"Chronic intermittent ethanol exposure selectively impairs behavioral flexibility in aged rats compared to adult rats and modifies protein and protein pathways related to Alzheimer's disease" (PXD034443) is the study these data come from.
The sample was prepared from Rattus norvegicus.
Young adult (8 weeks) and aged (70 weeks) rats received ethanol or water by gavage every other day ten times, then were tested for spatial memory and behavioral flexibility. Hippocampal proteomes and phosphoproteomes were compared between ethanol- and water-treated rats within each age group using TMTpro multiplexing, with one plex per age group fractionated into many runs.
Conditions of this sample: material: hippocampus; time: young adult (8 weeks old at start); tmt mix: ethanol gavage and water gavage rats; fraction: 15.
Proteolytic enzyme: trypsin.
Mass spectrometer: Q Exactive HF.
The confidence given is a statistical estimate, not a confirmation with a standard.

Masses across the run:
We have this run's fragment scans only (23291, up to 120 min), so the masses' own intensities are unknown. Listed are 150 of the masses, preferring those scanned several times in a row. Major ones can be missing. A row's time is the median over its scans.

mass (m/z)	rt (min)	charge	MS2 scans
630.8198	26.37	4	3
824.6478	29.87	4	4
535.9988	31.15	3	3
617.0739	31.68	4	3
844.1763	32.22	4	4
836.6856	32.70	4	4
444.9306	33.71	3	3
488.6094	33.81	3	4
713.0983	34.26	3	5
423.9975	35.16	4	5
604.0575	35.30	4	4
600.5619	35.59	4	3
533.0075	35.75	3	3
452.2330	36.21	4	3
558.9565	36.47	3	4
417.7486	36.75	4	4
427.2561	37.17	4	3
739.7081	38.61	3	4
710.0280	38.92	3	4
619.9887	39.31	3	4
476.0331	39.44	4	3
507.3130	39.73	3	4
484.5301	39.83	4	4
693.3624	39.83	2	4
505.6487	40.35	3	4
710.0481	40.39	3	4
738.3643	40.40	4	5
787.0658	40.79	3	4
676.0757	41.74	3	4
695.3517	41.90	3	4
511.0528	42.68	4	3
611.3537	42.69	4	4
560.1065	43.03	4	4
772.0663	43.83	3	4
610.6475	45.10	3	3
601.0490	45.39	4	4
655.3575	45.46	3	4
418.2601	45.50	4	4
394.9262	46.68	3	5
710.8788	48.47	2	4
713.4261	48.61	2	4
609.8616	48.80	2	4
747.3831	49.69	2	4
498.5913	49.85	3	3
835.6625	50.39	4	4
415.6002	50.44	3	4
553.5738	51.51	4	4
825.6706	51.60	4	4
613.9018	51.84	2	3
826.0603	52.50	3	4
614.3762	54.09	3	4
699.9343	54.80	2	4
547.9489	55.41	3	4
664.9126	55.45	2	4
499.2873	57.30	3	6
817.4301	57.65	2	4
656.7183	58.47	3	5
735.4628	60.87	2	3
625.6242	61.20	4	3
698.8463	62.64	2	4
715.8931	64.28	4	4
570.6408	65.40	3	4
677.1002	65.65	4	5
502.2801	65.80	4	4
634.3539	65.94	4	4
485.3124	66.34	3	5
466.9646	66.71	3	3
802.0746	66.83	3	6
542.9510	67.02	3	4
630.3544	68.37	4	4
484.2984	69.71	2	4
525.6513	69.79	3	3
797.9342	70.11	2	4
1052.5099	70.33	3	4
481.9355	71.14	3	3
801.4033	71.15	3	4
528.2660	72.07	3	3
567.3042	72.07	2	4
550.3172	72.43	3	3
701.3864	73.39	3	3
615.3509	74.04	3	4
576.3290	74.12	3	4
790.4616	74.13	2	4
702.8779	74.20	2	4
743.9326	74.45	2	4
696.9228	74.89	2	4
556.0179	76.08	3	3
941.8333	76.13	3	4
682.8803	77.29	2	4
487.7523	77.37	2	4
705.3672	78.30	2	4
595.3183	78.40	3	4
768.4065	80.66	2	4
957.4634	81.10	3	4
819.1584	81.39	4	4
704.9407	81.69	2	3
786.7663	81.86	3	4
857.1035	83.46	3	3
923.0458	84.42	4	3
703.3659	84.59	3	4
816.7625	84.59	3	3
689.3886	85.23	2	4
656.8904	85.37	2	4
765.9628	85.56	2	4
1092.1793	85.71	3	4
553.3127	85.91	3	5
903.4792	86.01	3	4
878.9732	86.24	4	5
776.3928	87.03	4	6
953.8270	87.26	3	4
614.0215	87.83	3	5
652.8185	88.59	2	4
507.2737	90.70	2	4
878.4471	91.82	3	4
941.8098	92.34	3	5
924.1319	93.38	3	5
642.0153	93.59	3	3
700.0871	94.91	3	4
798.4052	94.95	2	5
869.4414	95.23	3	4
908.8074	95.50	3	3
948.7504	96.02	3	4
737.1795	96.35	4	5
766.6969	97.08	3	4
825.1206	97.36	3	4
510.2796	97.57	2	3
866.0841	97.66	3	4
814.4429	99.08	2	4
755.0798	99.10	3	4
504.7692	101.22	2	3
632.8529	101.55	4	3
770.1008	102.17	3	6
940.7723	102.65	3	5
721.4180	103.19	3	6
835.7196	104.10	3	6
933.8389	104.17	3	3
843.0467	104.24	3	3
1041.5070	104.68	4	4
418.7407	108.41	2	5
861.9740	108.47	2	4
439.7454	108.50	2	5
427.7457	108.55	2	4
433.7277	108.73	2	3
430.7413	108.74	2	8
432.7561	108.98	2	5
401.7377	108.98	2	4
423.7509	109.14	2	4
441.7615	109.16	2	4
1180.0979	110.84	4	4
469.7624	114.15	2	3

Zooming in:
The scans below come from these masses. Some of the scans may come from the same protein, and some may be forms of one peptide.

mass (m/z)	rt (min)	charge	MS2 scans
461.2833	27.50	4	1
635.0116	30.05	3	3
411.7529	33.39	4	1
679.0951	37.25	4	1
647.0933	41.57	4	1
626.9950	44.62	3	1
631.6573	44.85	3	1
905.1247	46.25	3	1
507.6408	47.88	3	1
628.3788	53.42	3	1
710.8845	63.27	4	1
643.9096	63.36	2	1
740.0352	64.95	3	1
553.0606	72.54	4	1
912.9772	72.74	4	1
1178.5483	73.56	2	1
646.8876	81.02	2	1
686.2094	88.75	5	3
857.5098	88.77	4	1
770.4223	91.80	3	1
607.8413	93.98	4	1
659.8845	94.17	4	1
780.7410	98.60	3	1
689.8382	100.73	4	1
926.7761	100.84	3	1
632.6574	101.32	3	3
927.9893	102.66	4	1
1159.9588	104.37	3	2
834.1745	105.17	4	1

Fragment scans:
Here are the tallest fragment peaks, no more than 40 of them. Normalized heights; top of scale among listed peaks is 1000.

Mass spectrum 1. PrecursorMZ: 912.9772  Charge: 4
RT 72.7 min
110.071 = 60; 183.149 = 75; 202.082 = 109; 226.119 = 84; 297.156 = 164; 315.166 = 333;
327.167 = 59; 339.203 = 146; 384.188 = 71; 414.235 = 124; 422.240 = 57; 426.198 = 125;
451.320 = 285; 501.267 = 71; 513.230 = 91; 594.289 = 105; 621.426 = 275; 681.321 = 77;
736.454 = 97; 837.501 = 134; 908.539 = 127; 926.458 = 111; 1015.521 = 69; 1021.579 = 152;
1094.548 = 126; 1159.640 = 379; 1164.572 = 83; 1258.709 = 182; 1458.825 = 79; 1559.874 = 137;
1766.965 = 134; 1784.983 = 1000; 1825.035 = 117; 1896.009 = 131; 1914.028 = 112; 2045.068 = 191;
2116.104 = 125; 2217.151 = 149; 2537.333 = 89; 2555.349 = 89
Hits:
1) NSLVSPAQEPAPLQTAMEPQTTVVHNATDGIK(+304.21) (prob. 99%)
From: calcium/calmodulin-dependent protein kinase (Camk2g, A0A8I5ZX06)
Peak identities:
110.071: H immonium
202.082: b(2)
226.119: int(PQ)
297.156: b(3)-H2O
315.166: b(3)
327.167: int(PQT)
339.203: int(PLQ)
384.188: int(SPAQ)
414.235: b(4)
426.198: int(PAQE)
451.320: y(1)
501.267: b(5)
594.289: int(PAQEPA)
621.426: y(3)
736.454: y(4)
837.501: y(5)
908.539: y(6)
926.458: b(9)
1094.548: b(11)
1159.640: y(8)
1258.709: y(9)
1458.825: y(11)
1559.874: y(12)
1766.965: y(14)-H2O
1784.983: y(14)
1896.009: y(15)-H2O
1914.028: y(15)
2045.068: y(16)
2116.104: y(17)
2217.151: y(18)
2537.333: y(21)-H2O
2555.349: y(21)

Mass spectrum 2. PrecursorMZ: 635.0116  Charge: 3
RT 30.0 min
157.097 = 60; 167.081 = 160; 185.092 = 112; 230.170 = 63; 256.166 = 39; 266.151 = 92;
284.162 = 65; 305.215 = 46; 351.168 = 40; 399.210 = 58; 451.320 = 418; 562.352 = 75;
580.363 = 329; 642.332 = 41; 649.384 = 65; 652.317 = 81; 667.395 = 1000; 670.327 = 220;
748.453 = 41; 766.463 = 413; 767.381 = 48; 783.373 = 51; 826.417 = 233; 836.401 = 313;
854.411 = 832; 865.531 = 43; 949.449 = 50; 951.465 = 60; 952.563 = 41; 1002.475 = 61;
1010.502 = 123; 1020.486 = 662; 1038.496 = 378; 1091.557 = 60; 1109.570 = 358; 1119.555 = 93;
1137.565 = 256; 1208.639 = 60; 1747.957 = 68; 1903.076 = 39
Hits:
1) AGGGRPSSPSPSVVSEK(+304.21) (prob. 99%)
From: Calcium-dependent secretion activator 1 (Cadps, Q62717)
Peak identities:
157.097: int(PS-CO)
167.081: int(PS-H2O)
185.092: int(PS)
266.151: int(PSV-H2O)
284.162: int(PSV)
305.215: tag ion
399.210: b(5)
451.320: y(1)
562.352: y(2)-H2O
580.363: y(2)
642.332: a(8)
649.384: y(3)-H2O
652.317: b(8)-H2O
667.395: y(3)
670.327: b(8)
748.453: y(4)-H2O
766.463: y(4)
767.381: b(9)
826.417: a(10)
836.401: b(10)-H2O
854.411: b(10)
865.531: y(5)
951.465: b(11)
952.563: y(6)
1010.502: a(12)
1020.486: b(12)-H2O
1038.496: b(12)
1109.570: a(13)
1119.555: b(13)-H2O
1137.565: b(13)

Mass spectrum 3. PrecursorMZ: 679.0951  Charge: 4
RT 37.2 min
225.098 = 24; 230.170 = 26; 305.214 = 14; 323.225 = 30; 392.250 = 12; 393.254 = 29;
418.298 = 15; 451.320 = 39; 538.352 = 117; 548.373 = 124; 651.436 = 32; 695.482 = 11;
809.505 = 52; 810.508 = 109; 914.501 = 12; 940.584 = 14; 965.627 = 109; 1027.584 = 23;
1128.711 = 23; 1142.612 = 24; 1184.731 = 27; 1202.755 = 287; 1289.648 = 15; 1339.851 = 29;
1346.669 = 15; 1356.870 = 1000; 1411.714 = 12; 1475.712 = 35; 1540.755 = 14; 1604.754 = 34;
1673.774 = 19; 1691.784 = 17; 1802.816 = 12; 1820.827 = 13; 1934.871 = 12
Hits:
1) (+304.21)-SHNASIIDM(+15.99)GEESENQLSK(+304.21) (prob. 99%)
From: Calcium-dependent secretion activator 1 (Cadps, Q62717)
Peak identities:
305.214: tag ion
392.250: b(1)
451.320: y(1)
538.352: y(2)
651.436: y(3)
914.501: b(6)
1027.584: b(7)
1142.612: b(8)
1289.648: b(9)
1346.669: b(10)
1411.714: b(11)-CH4SO
1475.712: b(11)
1540.755: b(12)-CH4SO
1604.754: b(12)
1673.774: b(13)-H2O
1691.784: b(13)
1802.816: b(14)-H2O
1820.827: b(14)
1934.871: b(15)

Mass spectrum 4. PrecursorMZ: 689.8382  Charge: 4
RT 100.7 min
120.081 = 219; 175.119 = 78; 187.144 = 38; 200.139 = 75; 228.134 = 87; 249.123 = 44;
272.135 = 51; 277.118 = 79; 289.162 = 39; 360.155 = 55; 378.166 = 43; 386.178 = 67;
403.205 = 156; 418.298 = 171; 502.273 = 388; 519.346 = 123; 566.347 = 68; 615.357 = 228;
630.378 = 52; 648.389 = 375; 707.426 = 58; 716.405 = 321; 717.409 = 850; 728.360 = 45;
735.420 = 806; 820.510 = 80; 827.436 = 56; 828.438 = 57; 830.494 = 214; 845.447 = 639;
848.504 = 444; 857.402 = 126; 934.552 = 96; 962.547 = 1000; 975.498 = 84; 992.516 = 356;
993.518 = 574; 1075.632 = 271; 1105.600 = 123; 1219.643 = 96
Hits:
1) (+304.21)-YMEEMADTADAIEMATLDK(+304.21) (prob. 60%)
From: Dynactin subunit 1 (Dctn1, P28023), if the peptide is right
Peak identities:
566.347: y(2)
728.360: b(3)
857.402: b(4)

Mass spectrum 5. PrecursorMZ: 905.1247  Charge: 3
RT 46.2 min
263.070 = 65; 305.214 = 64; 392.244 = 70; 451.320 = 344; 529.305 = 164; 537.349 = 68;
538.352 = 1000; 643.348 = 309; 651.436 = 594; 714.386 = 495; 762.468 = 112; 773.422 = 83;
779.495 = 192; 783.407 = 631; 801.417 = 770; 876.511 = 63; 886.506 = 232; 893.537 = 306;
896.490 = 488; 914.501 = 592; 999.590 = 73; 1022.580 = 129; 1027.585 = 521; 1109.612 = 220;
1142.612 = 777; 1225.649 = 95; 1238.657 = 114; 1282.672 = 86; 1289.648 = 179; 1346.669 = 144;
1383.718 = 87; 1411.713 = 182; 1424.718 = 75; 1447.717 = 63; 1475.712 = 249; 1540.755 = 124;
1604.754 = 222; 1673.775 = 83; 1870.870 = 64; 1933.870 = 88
Same neutral mass as scan 3, in a different charge state, but 9 min later. Recurring here: scan 3's b(8), b(9), b(10), b(11), b(12), y(1), y(2) and y(3).
Hits:
1) (+304.21)-SHNASIIDM(+15.99)GEESENQLSK(+304.21) (prob. 99%)
From: Calcium-dependent secretion activator 1 (Cadps, Q62717)
Peak identities:
263.070: int(DM(+15.99))
305.214: tag ion
392.244: b(1)
451.320: y(1)
529.305: b(2)
538.352: y(2)
643.348: b(3)
651.436: y(3)
714.386: b(4)
762.468: y(4)-NH3
773.422: a(5)
779.495: y(4)
783.407: b(5)-H2O
801.417: b(5)
876.511: y(5)-NH3
886.506: a(6)
893.537: y(5)
896.490: b(6)-H2O
914.501: b(6)
999.590: a(7)
1022.580: y(6)
1027.585: b(7)
1109.612: y(7)
1142.612: b(8)
1225.649: b(9)-CH4SO
1238.657: y(8)
1282.672: b(10)-CH4SO
1289.648: b(9)
1346.669: b(10)
1411.713: b(11)-CH4SO
1424.718: y(10)
1447.717: a(11)
1475.712: b(11)
1540.755: b(12)-CH4SO
1604.754: b(12)
1673.775: b(13)-H2O
1870.870: b(15)-CH4SO

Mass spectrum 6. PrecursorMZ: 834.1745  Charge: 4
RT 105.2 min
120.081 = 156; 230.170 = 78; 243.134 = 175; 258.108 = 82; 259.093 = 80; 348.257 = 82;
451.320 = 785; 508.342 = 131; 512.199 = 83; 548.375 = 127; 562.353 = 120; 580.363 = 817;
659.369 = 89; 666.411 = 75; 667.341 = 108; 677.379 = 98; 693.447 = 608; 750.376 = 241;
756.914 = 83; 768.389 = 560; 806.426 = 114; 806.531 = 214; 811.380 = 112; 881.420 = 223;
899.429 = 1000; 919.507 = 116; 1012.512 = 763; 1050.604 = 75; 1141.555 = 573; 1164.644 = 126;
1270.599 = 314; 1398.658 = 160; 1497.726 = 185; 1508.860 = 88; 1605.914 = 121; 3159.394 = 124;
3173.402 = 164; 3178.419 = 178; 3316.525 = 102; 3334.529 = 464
Hits:
1) (+304.21)-TTC(+57.02)TMLEEQVMDLEALNDELLEK(+304.21) (prob. 99%)
From: Citron rho-interacting kinase (Cit, E9PSL7)
Peak identities:
243.134: int(LE)
258.108: int(EQ)
259.093: int(EE)
451.320: y(1)
562.353: y(2)-H2O
580.363: y(2)
667.341: b(3)
693.447: y(3)
750.376: b(4)-H2O
768.389: b(4)
806.531: y(4)
881.420: b(5)-H2O
899.429: b(5)
1012.512: b(6)
1050.604: y(6)
1141.555: b(7)
1164.644: y(7)
1270.599: b(8)
1398.658: b(9)
1497.726: b(10)

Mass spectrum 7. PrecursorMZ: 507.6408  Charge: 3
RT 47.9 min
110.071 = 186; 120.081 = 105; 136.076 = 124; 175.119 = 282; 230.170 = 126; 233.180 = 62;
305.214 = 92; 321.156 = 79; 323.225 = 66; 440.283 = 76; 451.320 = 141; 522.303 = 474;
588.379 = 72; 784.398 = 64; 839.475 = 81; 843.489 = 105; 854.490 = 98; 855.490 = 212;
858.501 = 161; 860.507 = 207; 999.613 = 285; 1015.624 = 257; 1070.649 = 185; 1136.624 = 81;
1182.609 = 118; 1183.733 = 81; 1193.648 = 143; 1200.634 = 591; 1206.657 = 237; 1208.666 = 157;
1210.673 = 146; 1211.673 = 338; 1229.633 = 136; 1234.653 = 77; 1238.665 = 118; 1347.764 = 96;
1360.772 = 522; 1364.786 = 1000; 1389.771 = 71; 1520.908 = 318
Hits:
1) (+304.21)-K(+304.21)FDAIYR (prob. 98%)
From: Calcium-dependent secretion activator 1 (Cadps, Q62717)
Peak identities:
120.081: F immonium
136.076: Y immonium
175.119: y(1)
305.214: tag ion
321.156: y(2)-NH3
522.303: y(4)
784.398: y(6)
999.613: b(3)
1070.649: b(4)
1183.733: b(5)
1520.908: precursor

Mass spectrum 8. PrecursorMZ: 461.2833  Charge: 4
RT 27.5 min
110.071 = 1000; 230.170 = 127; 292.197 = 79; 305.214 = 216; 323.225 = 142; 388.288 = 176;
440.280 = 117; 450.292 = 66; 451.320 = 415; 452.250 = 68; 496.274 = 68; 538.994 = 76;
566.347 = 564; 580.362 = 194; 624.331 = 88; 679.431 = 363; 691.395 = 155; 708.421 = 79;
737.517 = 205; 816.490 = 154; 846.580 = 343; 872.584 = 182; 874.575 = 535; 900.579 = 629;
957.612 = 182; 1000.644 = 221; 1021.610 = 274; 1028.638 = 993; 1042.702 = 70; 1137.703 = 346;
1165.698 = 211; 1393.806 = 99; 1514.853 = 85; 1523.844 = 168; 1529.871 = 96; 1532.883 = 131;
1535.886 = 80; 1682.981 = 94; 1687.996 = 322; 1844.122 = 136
Hits:
1) (+304.21)-K(+304.21)HM(+15.99)LQEK(+304.21) (prob. 99%)
From: Tyrosine-protein phosphatase non-receptor type 23 (Ptpn23, O88902)
Peak identities:
110.071: H immonium
292.197: b(2)+++
305.214: tag ion
451.320: y(1)
580.362: y(2)
691.395: y(3)-NH3
708.421: y(3)
737.517: b(1)
846.580: a(2)
874.575: b(2)
957.612: b(3)-CH4SO
1021.610: b(3)

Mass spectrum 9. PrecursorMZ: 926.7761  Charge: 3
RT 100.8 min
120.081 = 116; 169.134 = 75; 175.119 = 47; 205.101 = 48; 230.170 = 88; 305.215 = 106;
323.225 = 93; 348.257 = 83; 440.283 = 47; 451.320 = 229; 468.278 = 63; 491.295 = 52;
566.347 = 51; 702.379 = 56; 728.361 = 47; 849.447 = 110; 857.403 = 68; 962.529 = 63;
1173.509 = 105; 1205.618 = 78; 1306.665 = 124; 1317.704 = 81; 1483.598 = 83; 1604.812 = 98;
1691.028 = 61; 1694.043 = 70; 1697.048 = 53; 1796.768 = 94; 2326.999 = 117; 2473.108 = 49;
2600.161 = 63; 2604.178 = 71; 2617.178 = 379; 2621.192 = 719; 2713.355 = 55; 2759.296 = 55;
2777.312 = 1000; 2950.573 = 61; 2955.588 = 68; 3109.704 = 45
Hits:
1) (+304.21)-YMEEMADTADAIEMATLDK(+304.21) and a sodium ion in place of a proton (+21.982 Da), position not fixed by the fragments (prob. 40%)
From: Dynactin subunit 1 (Dctn1, P28023), if the peptide is right
Peak identities:
305.215: tag ion
440.283: a(1)
451.320: y(1)
468.278: b(1)
566.347: y(2)
728.361: b(3)
857.403: b(4)
1483.598: b(10)
1604.812: y(12)
1796.768: b(13)

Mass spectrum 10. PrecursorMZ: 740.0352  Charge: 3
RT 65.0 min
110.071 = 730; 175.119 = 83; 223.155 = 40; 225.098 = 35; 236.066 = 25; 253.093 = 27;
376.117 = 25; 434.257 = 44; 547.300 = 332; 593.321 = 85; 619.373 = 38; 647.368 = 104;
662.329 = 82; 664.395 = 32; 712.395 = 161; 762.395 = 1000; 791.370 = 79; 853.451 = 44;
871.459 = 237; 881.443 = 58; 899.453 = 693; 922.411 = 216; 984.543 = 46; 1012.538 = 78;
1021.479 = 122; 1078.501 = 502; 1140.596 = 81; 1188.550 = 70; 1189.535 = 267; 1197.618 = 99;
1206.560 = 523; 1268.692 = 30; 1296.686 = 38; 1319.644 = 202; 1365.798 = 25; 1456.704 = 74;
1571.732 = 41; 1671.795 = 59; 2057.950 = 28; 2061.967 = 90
Hits:
1) (+304.21)-ENVDHIQGVMEDMQLR (prob. 99%)
From: SEC14 domain and spectrin repeat-containing protein 1 (Sestd1, B5DFL9)
Peak identities:
110.071: H immonium
175.119: y(1)
225.098: int(DH-CO)
253.093: int(DH)
376.117: int(MED)
434.257: b(1)
547.300: y(4)
619.373: a(3)
647.368: b(3)
662.329: y(5)
762.395: b(4)
791.370: y(6)
871.459: a(5)
881.443: b(5)-H2O
899.453: b(5)
922.411: y(7)
984.543: a(6)
1012.538: b(6)
1021.479: y(8)
1078.501: y(9)
1140.596: b(7)
1188.550: y(10)-H2O
1189.535: y(10)-NH3
1197.618: b(8)
1206.560: y(10)
1268.692: a(9)
1296.686: b(9)
1319.644: y(11)
1456.704: y(12)
1571.732: y(13)
1671.795: b(12)

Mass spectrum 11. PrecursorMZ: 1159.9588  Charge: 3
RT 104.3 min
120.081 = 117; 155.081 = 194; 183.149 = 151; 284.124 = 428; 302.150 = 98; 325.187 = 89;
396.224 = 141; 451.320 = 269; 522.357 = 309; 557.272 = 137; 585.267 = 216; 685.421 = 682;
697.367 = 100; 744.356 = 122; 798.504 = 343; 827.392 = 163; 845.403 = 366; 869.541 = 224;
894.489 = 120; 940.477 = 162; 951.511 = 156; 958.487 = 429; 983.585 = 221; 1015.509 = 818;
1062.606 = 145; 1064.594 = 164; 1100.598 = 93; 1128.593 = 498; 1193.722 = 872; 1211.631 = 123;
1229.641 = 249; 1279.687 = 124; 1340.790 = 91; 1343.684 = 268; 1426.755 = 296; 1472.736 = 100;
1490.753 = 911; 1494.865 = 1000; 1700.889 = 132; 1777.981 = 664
Hits:
1) (+304.21)-EM(+15.99)YTLGITNFPIPGEPGFPLNAIYAK(+304.21) (prob. 99%)
From: Actin-related protein 2/3 complex subunit 3 (Arpc3, A0A9K3Y7C4)
Peak identities:
120.081: F immonium
155.081: int(PG)
284.124: int(PGE)
302.150: int(PGF)
325.187: int(PLN)
396.224: int(PLNA)
451.320: y(1)
522.357: y(2)
585.267: int(PGEPGF)
685.421: y(3)
744.356: b(3)
798.504: y(4)
827.392: b(4)-H2O
845.403: b(4)
869.541: y(5)
894.489: b(5)-CH4SO
940.477: b(5)-H2O
951.511: b(6)-CH4SO
958.487: b(5)
983.585: y(6)
1015.509: b(6)
1064.594: b(7)-CH4SO
1100.598: a(7)
1128.593: b(7)
1193.722: y(8)
1211.631: b(8)-H2O
1229.641: b(8)
1279.687: b(9)-CH4SO
1340.790: y(9)
1343.684: b(9)
1426.755: b(10)-CH4SO
1472.736: b(10)-H2O
1490.753: b(10)
1494.865: y(11)
1700.889: b(12)
1777.981: y(14)

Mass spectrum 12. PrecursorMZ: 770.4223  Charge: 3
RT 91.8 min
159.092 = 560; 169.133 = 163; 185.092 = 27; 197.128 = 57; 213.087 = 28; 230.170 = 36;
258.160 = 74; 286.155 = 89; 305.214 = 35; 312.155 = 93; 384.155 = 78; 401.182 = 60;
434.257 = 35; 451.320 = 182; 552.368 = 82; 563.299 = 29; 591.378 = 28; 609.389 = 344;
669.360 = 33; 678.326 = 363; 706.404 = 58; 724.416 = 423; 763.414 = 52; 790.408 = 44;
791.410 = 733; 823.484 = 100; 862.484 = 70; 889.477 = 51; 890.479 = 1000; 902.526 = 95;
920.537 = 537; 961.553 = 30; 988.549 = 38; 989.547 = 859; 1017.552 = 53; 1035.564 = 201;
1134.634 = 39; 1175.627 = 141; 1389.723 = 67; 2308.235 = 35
Hits:
1) (+304.21)-EEDLVVWVDPVDGTK(+304.21) (prob. 99%)
From: 3'(2'),5'-bisphosphate nucleotidase 1 (Bpnt1, Q9Z1N4)
Peak identities:
159.092: W immonium
169.133: int(PV-CO)
185.092: int(DP-CO)
197.128: int(PV)
213.087: int(DP)
258.160: int(VW-CO)
286.155: int(VW)
305.214: tag ion
312.155: int(VDP)
401.182: int(WVD)
434.257: b(1)
451.320: y(1)
552.368: y(2)
563.299: b(2)
591.378: y(3)-H2O
609.389: y(3)
678.326: b(3)
706.404: y(4)-H2O
724.416: y(4)
763.414: a(4)
791.410: b(4)
823.484: y(5)
862.484: a(5)
890.479: b(5)
902.526: y(6)-H2O
920.537: y(6)
961.553: a(6)
989.547: b(6)
1017.552: y(7)-H2O
1035.564: y(7)
1134.634: y(8)
1175.627: b(7)
1389.723: b(9)

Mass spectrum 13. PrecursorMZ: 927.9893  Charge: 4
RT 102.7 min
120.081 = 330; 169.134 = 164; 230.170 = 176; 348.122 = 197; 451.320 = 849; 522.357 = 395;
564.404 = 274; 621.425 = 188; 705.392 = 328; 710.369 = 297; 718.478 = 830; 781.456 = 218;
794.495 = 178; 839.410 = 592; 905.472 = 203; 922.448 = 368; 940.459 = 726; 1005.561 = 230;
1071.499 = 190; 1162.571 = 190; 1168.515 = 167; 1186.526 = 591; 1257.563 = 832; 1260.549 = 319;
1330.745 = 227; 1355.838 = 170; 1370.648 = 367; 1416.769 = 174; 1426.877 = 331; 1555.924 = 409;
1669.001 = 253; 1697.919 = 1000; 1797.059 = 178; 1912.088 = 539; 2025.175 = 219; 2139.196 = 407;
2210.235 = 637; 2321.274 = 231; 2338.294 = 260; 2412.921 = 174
Hits:
1) (+304.21)-EFEETMDALQADIDQLEAEK(+304.21)TELK(+304.21) (prob. 99%)
From: Dynactin subunit 1 (Dctn1, P28023)
Peak identities:
120.081: F immonium
348.122: int(TMD)
451.320: y(1)
564.404: y(2)
710.369: b(3)
794.495: y(4)
839.410: b(4)
922.448: b(5)-H2O
940.459: b(5)
1071.499: b(6)
1168.515: b(7)-H2O
1186.526: b(7)
1257.563: b(8)
1355.838: y(6)
1370.648: b(9)
1426.877: y(7)
1555.924: y(8)
1669.001: y(9)
1797.059: y(10)
1912.088: y(11)
2025.175: y(12)
2321.274: y(15)-H2O

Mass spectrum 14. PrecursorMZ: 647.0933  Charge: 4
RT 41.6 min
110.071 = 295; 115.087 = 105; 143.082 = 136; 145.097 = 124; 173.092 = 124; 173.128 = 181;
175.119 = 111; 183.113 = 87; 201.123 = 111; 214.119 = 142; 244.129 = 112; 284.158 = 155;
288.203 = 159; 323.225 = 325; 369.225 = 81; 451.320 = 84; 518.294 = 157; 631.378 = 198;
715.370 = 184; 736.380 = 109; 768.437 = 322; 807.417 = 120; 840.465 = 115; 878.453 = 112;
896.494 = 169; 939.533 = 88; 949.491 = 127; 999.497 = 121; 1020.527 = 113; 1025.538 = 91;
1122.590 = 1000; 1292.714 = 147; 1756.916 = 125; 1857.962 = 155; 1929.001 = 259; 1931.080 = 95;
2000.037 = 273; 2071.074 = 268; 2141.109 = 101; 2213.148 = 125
Hits:
1) (+304.21)-VTTAAAAAATSQDPEQHLTELR (prob. 90%)
From: COP9 signalosome subunit 7A (Cops7a, A0A8I5ZU93)
Peak identities:
110.071: H immonium
175.119: y(1)
214.119: int(AAA)
244.129: int(TAA)
288.203: y(2)
518.294: y(4)
631.378: y(5)
768.437: y(6)
896.494: y(7)
1025.538: y(8)
1122.590: y(9)

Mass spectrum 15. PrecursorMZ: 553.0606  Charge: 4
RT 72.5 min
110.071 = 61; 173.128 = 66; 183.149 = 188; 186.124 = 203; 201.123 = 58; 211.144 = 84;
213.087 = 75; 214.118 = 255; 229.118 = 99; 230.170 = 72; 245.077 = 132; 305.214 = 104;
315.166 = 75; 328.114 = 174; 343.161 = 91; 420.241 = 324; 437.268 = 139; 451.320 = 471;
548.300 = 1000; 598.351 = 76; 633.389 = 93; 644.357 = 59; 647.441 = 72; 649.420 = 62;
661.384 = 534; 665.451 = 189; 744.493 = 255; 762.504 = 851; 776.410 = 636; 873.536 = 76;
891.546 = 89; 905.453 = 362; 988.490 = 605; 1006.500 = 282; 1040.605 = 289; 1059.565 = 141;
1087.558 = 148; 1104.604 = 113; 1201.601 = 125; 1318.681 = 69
Hits:
1) (+304.21)-DQLDETVNVEPLTK(+304.21) (prob. 99%)
From: Dynactin subunit 1 (Dctn1, P28023)
Peak identities:
173.128: int(TV-CO)
183.149: int(PL-CO)
186.124: int(VN-CO)
201.123: int(TV)
211.144: int(PL)
214.118: int(VN)
229.118: int(LD)
245.077: int(DE)
305.214: tag ion
315.166: int(TVN)
343.161: int(NVE)
420.241: b(1)
437.268: y(5)-H2O++
451.320: y(1)
548.300: b(2)
633.389: a(3)
644.357: b(3)-NH3
647.441: y(3)-H2O
661.384: b(3)
665.451: y(3)
744.493: y(4)-H2O
762.504: y(4)
776.410: b(4)
873.536: y(5)-H2O
891.546: y(5)
905.453: b(5)
988.490: b(6)-H2O
1006.500: b(6)
1087.558: b(7)-H2O
1201.601: b(8)-H2O
1318.681: b(9)

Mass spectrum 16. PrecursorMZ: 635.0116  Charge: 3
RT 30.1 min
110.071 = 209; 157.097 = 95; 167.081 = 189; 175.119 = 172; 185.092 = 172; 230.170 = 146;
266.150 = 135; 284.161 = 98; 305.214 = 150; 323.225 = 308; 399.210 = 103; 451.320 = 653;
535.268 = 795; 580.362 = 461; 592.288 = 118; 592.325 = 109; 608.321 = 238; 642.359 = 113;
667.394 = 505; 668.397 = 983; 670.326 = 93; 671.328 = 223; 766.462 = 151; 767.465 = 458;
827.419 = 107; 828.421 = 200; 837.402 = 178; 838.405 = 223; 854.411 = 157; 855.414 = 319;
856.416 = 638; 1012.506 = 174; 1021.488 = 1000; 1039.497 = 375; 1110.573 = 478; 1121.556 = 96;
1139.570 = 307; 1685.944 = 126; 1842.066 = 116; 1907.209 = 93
The same precursor as scan 2 and at about the same time. Shared peaks include that scan's b(5), b(8), b(10), y(1), y(2), y(3) and y(4).
Hits:
1) AGGGRPSSPSPSVVSEK(+304.21) (prob. 90%)
From: Calcium-dependent secretion activator 1 (Cadps, Q62717)
Peak identities:
266.150: int(PSV-H2O)
284.161: int(PSV)
305.214: tag ion
399.210: b(5)
451.320: y(1)
580.362: y(2)
592.325: y(15)+++
667.394: y(3)
670.326: b(8)
766.462: y(4)
854.411: b(10)

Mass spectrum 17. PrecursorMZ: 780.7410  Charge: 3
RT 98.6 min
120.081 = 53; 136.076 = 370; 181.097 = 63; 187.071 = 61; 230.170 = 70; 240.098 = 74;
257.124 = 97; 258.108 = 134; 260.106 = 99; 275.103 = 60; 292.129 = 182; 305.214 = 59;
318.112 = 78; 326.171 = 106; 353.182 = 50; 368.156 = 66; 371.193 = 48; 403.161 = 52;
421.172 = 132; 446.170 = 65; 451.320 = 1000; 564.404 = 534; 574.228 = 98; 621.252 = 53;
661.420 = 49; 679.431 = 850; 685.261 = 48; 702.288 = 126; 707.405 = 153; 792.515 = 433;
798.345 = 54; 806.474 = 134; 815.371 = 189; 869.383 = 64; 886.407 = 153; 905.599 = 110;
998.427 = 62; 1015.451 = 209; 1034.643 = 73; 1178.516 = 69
Hits:
1) DAMQQQLAEYQELLDIK(+304.21) (prob. 99%)
From: Lamin B2 (Lmnb2, D3ZLC1)
Peak identities:
136.076: Y immonium
187.071: b(2)
240.098: int(QE-H2O)
257.124: int(QQ)
258.108: int(QE)
260.106: int(MQ)
292.129: int(YQ)
305.214: tag ion
318.112: b(3)
353.182: int(QEL-H2O)
371.193: int(QEL)
403.161: int(EYQ-H2O)
421.172: int(EYQ)
446.170: b(4)
451.320: y(1)
564.404: y(2)
574.228: b(5)
661.420: y(3)-H2O
679.431: y(3)
685.261: b(6)-NH3
702.288: b(6)
792.515: y(4)
798.345: b(7)-NH3
815.371: b(7)
869.383: b(8)-NH3
886.407: b(8)
905.599: y(5)
998.427: b(9)-NH3
1015.451: b(9)
1034.643: y(6)
1178.516: b(10)

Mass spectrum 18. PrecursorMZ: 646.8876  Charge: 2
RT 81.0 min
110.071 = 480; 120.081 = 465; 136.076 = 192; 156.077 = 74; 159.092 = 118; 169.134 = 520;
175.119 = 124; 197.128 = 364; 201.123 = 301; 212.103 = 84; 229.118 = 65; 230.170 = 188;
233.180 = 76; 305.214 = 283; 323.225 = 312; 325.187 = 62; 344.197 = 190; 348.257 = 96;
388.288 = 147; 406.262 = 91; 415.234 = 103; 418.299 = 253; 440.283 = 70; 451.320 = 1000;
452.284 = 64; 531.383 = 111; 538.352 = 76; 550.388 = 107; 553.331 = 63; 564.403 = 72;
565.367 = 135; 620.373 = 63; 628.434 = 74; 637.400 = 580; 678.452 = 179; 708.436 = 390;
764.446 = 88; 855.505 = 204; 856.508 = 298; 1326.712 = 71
Hits:
1) AGIPVFAWK(+304.21) (prob. 99%)
From: Adenosylhomocysteinase (Ahcy, P10760)
Peak identities:
120.081: F immonium
159.092: W immonium
305.214: tag ion
344.197: int(PVF)
415.234: int(PVFA)
451.320: y(1)
620.373: y(2)-NH3
637.400: y(2)
708.436: y(3)
855.505: y(4)

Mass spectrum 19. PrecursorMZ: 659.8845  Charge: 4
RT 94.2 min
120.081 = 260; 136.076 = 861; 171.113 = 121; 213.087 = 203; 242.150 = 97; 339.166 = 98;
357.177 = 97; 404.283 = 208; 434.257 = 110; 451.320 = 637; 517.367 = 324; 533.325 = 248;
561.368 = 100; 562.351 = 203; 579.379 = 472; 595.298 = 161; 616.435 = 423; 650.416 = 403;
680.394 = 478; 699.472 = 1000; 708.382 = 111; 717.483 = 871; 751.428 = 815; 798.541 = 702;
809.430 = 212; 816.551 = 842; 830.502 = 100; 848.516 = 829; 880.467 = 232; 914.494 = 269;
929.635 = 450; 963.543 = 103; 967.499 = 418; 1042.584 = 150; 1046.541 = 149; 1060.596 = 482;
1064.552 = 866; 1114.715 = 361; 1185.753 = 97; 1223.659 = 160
Hits:
1) (+304.21)-VLVTVIQGAVEYPDPTAQK(+304.21) (prob. 99%)
From: Exportin-T (Xpot, A0A8I5ZT11)
Peak identities:
136.076: Y immonium
171.113: int(AV)
213.087: int(PD)
242.150: int(IQ)
357.177: int(GAVE)
404.283: b(1)
451.320: y(1)
517.367: b(2)
561.368: y(2)-H2O
562.351: y(2)-NH3
579.379: y(2)
616.435: b(3)
650.416: y(3)
699.472: b(4)-H2O
717.483: b(4)
798.541: b(5)-H2O
816.551: b(5)
830.502: y(5)-H2O
848.516: y(5)
929.635: b(6)
963.543: y(6)
1042.584: y(7)-H2O
1060.596: y(7)
1114.715: b(8)
1185.753: b(9)
1223.659: y(8)

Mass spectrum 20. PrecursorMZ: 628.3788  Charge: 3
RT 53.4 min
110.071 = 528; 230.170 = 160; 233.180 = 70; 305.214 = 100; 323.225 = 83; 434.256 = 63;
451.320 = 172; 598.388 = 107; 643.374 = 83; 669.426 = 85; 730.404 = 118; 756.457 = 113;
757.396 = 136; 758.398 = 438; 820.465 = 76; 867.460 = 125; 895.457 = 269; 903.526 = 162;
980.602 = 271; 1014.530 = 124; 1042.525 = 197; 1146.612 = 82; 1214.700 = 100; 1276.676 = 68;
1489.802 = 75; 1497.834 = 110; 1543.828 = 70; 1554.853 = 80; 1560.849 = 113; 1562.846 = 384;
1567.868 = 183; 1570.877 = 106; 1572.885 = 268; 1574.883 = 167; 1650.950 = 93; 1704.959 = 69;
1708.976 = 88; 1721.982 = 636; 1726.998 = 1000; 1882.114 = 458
Hits:
1) (+304.21)-K(+304.21)QDFSAFK(+304.21) (prob. 99%)
From: Metal transporter CNNM2 (Cnnm2, Q5U2P1)
Peak identities:
305.214: tag ion
451.320: y(1)
598.388: y(2)
643.374: b(6)++
669.426: y(3)
756.457: y(4)
903.526: y(5)
980.602: b(3)
1146.612: y(7)
1214.700: b(5)

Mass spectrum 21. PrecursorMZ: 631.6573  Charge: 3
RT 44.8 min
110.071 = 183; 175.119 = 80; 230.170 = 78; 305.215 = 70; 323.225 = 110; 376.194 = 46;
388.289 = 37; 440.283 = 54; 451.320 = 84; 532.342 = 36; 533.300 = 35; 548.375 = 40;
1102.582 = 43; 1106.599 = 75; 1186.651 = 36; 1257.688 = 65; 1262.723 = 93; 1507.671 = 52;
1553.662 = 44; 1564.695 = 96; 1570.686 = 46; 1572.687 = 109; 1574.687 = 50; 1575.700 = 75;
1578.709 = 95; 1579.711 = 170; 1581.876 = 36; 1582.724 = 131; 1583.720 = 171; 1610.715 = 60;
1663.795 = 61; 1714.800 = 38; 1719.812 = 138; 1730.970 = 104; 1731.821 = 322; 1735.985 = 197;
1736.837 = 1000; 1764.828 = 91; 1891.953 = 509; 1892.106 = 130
Hits: unassigned

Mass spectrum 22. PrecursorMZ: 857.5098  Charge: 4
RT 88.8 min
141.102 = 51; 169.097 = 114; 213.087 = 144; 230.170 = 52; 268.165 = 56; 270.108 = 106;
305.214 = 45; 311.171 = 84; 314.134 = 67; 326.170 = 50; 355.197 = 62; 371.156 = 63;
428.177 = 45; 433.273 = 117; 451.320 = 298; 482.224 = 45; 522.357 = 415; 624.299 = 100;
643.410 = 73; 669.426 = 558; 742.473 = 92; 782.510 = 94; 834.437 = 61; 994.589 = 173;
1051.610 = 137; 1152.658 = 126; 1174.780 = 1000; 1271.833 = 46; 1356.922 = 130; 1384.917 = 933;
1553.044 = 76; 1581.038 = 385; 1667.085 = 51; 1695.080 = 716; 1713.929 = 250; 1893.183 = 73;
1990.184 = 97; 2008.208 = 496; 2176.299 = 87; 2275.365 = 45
Hits:
1) (+304.21)-GAPLVK(+304.21)PLPVNPTDPAVTGPDIFAK(+304.21) (prob. 99%)
From: Tyrosine-protein phosphatase non-receptor type 23 (Ptpn23, O88902)
Peak identities:
141.102: int(AP-CO)
169.097: int(AP)
213.087: int(DP)
268.165: int(PAV)
270.108: int(GPD)
305.214: tag ion
311.171: int(PVN)
314.134: int(PTD)
326.170: int(PDI)
355.197: int(VTGP)
371.156: int(TGPD)
428.177: int(NPTD)
433.273: b(2)
451.320: y(1)
482.224: int(PTDPA)
522.357: y(2)
624.299: int(PVNPTD)
643.410: b(4)
669.426: y(3)
742.473: b(5)
782.510: y(4)
994.589: y(6)
1051.610: y(7)
1152.658: y(8)
1174.780: b(6)
1271.833: b(7)
1356.922: a(8)
1384.917: b(8)
1553.044: a(10)
1581.038: b(10)
1667.085: a(11)
1695.080: b(11)
1893.183: b(13)
1990.184: b(14)-H2O
2008.208: b(14)
2176.299: b(16)
2275.365: b(17)

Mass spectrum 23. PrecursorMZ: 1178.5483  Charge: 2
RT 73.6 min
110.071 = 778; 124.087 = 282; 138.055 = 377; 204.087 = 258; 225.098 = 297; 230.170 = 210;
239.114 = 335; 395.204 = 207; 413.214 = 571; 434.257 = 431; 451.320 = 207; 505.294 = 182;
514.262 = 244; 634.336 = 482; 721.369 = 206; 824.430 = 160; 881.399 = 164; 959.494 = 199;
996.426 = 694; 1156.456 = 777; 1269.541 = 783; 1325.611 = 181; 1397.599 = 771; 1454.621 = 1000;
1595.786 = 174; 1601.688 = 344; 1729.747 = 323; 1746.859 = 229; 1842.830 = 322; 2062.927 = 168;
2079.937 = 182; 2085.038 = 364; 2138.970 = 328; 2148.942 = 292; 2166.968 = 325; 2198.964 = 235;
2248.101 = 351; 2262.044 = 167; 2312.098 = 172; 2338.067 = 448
Hits:
1) (+304.21)-EAESC(+57.02)DC(+57.02)LQGFQLTHSLG (prob. 99%)
From: Tubulin beta-4B chain (Tubb4b, Q6P9T8) (or a close relative)
Peak identities:
110.071: H immonium
225.098: int(HS)
239.114: int(TH)
395.204: y(4)-H2O
413.214: y(4)
434.257: b(1)
505.294: b(2)
514.262: y(5)
634.336: b(3)
721.369: b(4)
881.399: b(5)
959.494: y(9)
996.426: b(6)
1156.456: b(7)
1269.541: b(8)
1397.599: b(9)
1454.621: b(10)
1601.688: b(11)
1729.747: b(12)
1842.830: b(13)
2062.927: b(15)-H2O

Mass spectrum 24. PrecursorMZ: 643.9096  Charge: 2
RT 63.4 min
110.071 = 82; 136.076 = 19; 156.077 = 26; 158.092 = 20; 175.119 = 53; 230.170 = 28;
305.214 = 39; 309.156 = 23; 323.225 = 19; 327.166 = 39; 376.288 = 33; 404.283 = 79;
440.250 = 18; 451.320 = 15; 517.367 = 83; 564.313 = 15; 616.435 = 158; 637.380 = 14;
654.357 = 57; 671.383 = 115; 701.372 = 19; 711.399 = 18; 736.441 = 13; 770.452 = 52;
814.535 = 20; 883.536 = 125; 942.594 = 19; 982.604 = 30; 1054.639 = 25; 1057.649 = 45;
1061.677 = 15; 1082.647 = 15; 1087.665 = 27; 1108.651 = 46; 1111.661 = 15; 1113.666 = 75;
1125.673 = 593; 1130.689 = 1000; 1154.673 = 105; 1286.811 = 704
Hits:
1) (+304.21)-VLVPTQIGR (prob. 99%)
From: Friend virus susceptibility 1 (Fv1, F1LMA5)
Peak identities:
158.092: y(1)-NH3
175.119: y(1)
305.214: tag ion
309.156: int(PTQ-H2O)
327.166: int(PTQ)
376.288: a(1)
404.283: b(1)
440.250: int(PTQI)
517.367: b(2)
616.435: b(3)
654.357: y(6)-NH3
671.383: y(6)
770.452: y(7)
814.535: b(5)
883.536: y(8)
942.594: b(6)
1286.811: precursor

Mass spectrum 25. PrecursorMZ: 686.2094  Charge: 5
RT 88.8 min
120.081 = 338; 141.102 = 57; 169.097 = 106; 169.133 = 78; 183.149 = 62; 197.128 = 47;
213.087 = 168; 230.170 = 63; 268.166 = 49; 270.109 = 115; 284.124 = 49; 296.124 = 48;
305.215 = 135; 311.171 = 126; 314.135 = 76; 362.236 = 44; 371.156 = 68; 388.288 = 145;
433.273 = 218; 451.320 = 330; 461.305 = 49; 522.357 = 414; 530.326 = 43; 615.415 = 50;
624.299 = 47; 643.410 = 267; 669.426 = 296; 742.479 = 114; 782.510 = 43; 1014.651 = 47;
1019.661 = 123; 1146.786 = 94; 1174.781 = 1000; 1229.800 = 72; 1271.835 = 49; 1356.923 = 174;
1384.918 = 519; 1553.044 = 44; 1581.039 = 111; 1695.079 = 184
Same neutral mass as scan 22, at another charge and at about the same time. Shared peaks include scan 22's b(7), b(8), b(10), b(11), y(1), y(2), y(3) and y(4).
Hits:
1) (+304.21)-GAPLVK(+304.21)PLPVNPTDPAVTGPDIFAK(+304.21) (prob. 99%)
From: Tyrosine-protein phosphatase non-receptor type 23 (Ptpn23, O88902)
Peak identities:
120.081: F immonium
141.102: int(AP-CO)
169.097: int(AP)
169.133: int(PV-CO)
197.128: int(PV)
213.087: int(DP)
268.166: int(PAV)
270.109: int(GPD)
284.124: int(DPA)
296.124: int(PTD-H2O)
305.215: tag ion
311.171: int(PVN)
314.135: int(PTD)
362.236: b(1)
371.156: int(TGPD)
433.273: b(2)
451.320: y(1)
522.357: y(2)
530.326: b(3)
615.415: a(4)
624.299: int(PVNPTD)
643.410: b(4)
669.426: y(3)
742.479: b(5)
782.510: y(4)
1146.786: a(6)
1174.781: b(6)
1271.835: b(7)
1356.923: a(8)
1384.918: b(8)
1553.044: a(10)
1581.039: b(10)
1695.079: b(11)

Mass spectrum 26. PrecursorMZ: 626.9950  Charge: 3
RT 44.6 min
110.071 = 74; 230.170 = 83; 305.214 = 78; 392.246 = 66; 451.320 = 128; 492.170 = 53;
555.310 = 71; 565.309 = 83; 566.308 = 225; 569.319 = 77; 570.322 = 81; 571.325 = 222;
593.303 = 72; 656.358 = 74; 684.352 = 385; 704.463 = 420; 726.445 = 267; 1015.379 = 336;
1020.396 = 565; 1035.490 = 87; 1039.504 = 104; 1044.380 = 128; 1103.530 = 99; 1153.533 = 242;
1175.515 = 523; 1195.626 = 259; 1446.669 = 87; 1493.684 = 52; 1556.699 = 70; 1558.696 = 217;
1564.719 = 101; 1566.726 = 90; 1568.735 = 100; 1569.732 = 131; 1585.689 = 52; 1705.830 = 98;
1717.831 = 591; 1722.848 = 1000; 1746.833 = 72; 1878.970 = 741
Hits:
1) (+304.21)-SYEPQEDPGVK(+304.21), carrying a sodium ion in place of a proton (+21.982 Da) at an undetermined site (prob. 90%)
From: Transaldolase (Taldo1, Q9EQS0)
Peak identities:
305.214: tag ion
392.246: b(1)
451.320: y(1)
492.170: int(PQED(+21.98))
555.310: b(2)
656.358: a(3)
684.352: b(3)
704.463: y(4)
1175.515: b(7)
1195.626: y(8)
1878.970: precursor

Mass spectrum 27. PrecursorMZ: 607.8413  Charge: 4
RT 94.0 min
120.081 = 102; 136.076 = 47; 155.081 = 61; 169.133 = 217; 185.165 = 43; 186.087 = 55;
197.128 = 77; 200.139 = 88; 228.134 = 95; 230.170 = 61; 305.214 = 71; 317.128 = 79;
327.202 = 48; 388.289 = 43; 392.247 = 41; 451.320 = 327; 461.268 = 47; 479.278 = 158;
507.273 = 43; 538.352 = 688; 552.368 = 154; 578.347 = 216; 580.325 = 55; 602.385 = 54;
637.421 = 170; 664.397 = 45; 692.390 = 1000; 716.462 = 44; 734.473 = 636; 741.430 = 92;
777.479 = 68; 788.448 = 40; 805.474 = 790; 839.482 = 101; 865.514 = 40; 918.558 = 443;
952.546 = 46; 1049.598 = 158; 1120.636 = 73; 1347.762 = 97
Hits:
1) (+304.21)-SSVNLLMANLESMPVSK(+304.21) (prob. 99%)
From: Calcium-dependent secretion activator 1 (Cadps, Q62717)
Peak identities:
169.133: int(PV-CO)
186.087: int(AN)
197.128: int(PV)
200.139: int(NL-CO)
228.134: int(NL)
305.214: tag ion
317.128: int(MAN)
327.202: int(VNL)
392.247: b(1)
451.320: y(1)
461.268: b(2)-H2O
479.278: b(2)
538.352: y(2)
578.347: b(3)
637.421: y(3)
664.397: a(4)
692.390: b(4)
716.462: y(4)-H2O
734.473: y(4)
777.479: a(5)
788.448: b(5)-NH3
805.474: b(5)
865.514: y(5)
918.558: b(6)
952.546: y(6)
1049.598: b(7)
1120.636: b(8)
1347.762: b(10)

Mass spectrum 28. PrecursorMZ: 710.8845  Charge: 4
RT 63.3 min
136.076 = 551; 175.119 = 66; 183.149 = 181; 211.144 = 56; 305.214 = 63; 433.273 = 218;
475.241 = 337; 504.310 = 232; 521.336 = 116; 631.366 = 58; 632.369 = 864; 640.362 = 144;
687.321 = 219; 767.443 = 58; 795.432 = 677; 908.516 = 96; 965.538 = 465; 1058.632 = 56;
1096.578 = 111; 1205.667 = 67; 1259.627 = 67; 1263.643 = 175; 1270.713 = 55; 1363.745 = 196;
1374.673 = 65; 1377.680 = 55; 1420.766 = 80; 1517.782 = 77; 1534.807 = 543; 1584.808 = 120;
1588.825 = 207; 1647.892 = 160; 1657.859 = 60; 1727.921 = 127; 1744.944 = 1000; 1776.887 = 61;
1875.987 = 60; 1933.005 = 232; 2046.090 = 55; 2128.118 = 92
Hits:
1) (+304.21)-QAQYLGMPINGPFK(+304.21)PDHYR (prob. 99%)
From: Adenosylhomocysteinase (Ahcy, P10760)
Peak identities:
136.076: Y immonium
175.119: y(1)
183.149: int(PI-CO)
211.144: int(PI)
305.214: tag ion
433.273: b(1)
475.241: y(3)
504.310: b(2)
632.369: b(3)
687.321: y(5)
795.432: b(4)
908.516: b(5)
965.538: b(6)
1096.578: b(7)
1363.745: y(8)
1420.766: b(10)
1517.782: y(10)-NH3
1534.807: y(10)
1647.892: y(11)
1727.921: y(12)-NH3
1744.944: y(12)
1875.987: y(13)
1933.005: y(14)
2046.090: y(15)

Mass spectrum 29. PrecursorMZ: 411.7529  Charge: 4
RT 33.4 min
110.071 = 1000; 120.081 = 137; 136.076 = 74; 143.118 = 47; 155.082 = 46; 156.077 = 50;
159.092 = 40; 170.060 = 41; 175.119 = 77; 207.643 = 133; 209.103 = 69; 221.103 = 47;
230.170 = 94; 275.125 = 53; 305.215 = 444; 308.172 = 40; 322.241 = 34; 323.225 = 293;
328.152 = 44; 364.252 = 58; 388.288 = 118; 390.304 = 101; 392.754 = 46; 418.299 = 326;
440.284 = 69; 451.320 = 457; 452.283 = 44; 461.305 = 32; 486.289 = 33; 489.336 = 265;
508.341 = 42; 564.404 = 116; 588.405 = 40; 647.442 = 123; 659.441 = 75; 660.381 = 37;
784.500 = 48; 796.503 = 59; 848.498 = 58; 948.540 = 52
Hits:
1) (+304.21)-LAVAHHM(+15.99)IK(+304.21) (prob. 99%)
From: NAD(P)H pyrophosphatase NUDT13, mitochondrial (Nudt13, B2GV51)
Peak identities:
110.071: H immonium
209.103: int(AH)
275.125: int(HH)
305.215: tag ion
308.172: int(VAH)
390.304: a(1)
418.299: b(1)
451.320: y(1)
489.336: b(2)
564.404: y(2)
588.405: b(3)
647.442: y(3)-CH4SO
659.441: b(4)
784.500: y(4)-CH4SO
796.503: b(5)
848.498: y(4)

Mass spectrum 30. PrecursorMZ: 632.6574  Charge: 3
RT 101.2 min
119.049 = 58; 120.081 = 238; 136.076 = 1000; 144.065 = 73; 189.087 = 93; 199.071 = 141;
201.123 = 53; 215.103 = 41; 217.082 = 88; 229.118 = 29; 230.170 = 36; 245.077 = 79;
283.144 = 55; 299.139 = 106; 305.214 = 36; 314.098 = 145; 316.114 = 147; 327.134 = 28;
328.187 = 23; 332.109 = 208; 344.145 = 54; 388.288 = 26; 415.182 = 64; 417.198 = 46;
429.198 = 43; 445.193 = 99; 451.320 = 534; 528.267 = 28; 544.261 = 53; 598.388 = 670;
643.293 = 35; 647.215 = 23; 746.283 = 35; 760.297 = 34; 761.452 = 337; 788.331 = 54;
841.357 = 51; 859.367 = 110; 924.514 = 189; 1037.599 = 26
Hits:
1) DTDIVDEAIYYFK(+304.21) (prob. 99%)
From: Actin-related protein 2/3 complex subunit 3 (Arpc3, A0A9K3Y7C4)
Peak identities:
120.081: F immonium
136.076: Y immonium
189.087: a(2)
199.071: b(2)-H2O
201.123: int(DI-CO)
215.103: int(VD)
217.082: b(2)
229.118: int(DI)
245.077: int(DE)
299.139: int(YY-CO)
305.214: tag ion
314.098: b(3)-H2O
316.114: int(DEA)
327.134: int(YY)
328.187: int(DIV)
332.109: b(3)
344.145: int(VDE)
415.182: int(VDEA)
417.198: a(4)
429.198: int(DEAI)
445.193: b(4)
451.320: y(1)
544.261: b(5)
598.388: y(2)
761.452: y(3)
788.331: b(7)
841.357: b(8)-H2O
859.367: b(8)
924.514: y(4)
1037.599: y(5)

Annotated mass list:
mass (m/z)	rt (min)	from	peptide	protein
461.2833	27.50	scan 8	(+304.21)-K(+304.21)HM(+15.99)LQEK(+304.21)	Ptpn23
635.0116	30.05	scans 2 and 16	AGGGRPSSPSPSVVSEK(+304.21)	Cadps
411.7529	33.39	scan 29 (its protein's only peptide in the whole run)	(+304.21)-LAVAHHM(+15.99)IK(+304.21)	Nudt13 (rests on one peptide)
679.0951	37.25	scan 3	(+304.21)-SHNASIIDM(+15.99)GEESENQLSK(+304.21)	Cadps
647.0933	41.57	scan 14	(+304.21)-VTTAAAAAATSQDPEQHLTELR	Cops7a
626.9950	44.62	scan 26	(+304.21)-SYEPQEDPGVK(+304.21) plus a sodium ion in place of a proton (+21.982 Da), site not determined	Taldo1
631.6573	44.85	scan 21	not assigned	-
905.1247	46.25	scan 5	(+304.21)-SHNASIIDM(+15.99)GEESENQLSK(+304.21)	Cadps
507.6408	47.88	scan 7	(+304.21)-K(+304.21)FDAIYR	Cadps
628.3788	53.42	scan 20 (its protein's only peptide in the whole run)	(+304.21)-K(+304.21)QDFSAFK(+304.21)	Cnnm2 (rests on one peptide)
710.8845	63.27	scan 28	(+304.21)-QAQYLGMPINGPFK(+304.21)PDHYR	Ahcy
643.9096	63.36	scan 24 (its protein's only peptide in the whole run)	(+304.21)-VLVPTQIGR	Fv1 (rests on one peptide)
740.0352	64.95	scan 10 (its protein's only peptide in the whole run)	(+304.21)-ENVDHIQGVMEDMQLR	Sestd1 (rests on one peptide)
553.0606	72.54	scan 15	(+304.21)-DQLDETVNVEPLTK(+304.21)	Dctn1
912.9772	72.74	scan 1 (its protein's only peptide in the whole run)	NSLVSPAQEPAPLQTAMEPQTTVVHNATDGIK(+304.21)	Camk2g (rests on one peptide)
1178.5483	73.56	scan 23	(+304.21)-EAESC(+57.02)DC(+57.02)LQGFQLTHSLG	Tubb4b (or a close relative)
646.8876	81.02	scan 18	AGIPVFAWK(+304.21)	Ahcy
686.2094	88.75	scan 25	(+304.21)-GAPLVK(+304.21)PLPVNPTDPAVTGPDIFAK(+304.21)	Ptpn23
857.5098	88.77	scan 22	(+304.21)-GAPLVK(+304.21)PLPVNPTDPAVTGPDIFAK(+304.21)	Ptpn23
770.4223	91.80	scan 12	(+304.21)-EEDLVVWVDPVDGTK(+304.21)	Bpnt1
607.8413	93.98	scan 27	(+304.21)-SSVNLLMANLESMPVSK(+304.21)	Cadps
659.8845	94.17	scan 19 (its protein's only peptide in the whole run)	(+304.21)-VLVTVIQGAVEYPDPTAQK(+304.21)	Xpot (rests on one peptide)
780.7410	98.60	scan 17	DAMQQQLAEYQELLDIK(+304.21)	Lmnb2
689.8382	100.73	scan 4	(+304.21)-YMEEMADTADAIEMATLDK(+304.21) (uncertain)	Dctn1, if the peptide is right
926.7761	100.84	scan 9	(+304.21)-YMEEMADTADAIEMATLDK(+304.21), carrying a sodium ion in place of a proton (+21.982 Da) at an undetermined site (only a guess)	Dctn1, if the peptide is right
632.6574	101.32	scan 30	DTDIVDEAIYYFK(+304.21)	Arpc3
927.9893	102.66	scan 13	(+304.21)-EFEETMDALQADIDQLEAEK(+304.21)TELK(+304.21)	Dctn1
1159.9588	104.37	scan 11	(+304.21)-EM(+15.99)YTLGITNFPIPGEPGFPLNAIYAK(+304.21)	Arpc3
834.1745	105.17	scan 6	(+304.21)-TTC(+57.02)TMLEEQVMDLEALNDELLEK(+304.21)	Cit

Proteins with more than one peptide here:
- Scans 2, 3, 5, 7, 16 and 27: 4 peptides of Calcium-dependent secretion activator 1 (Cadps, Q62717). These scans cover residues 82-98, 238-244, 343-359 and 371-389 of its 1289 residues.
- Scans 8, 22 and 25: 2 peptides of Tyrosine-protein phosphatase non-receptor type 23 (Ptpn23, O88902). These scans cover residues 160-184 and 1296-1302 of its 1499 residues.
- Scans 11 and 30: 2 peptides of Actin-related protein 2/3 complex subunit 3 (Arpc3, A0A9K3Y7C4). These scans cover residues 38-50 and 94-119 of its 178 residues.
- Scans 13 and 15: 2 peptides of Dynactin subunit 1 (Dctn1, P28023). These scans cover residues 708-721 and 1010-1033 of its 1280 residues. Scans 4 and 9 may belong here too.
- Scans 18 and 28: 2 peptides of Adenosylhomocysteinase (Ahcy, P10760). These scans cover residues 95-103 and 413-431 of its 432 residues.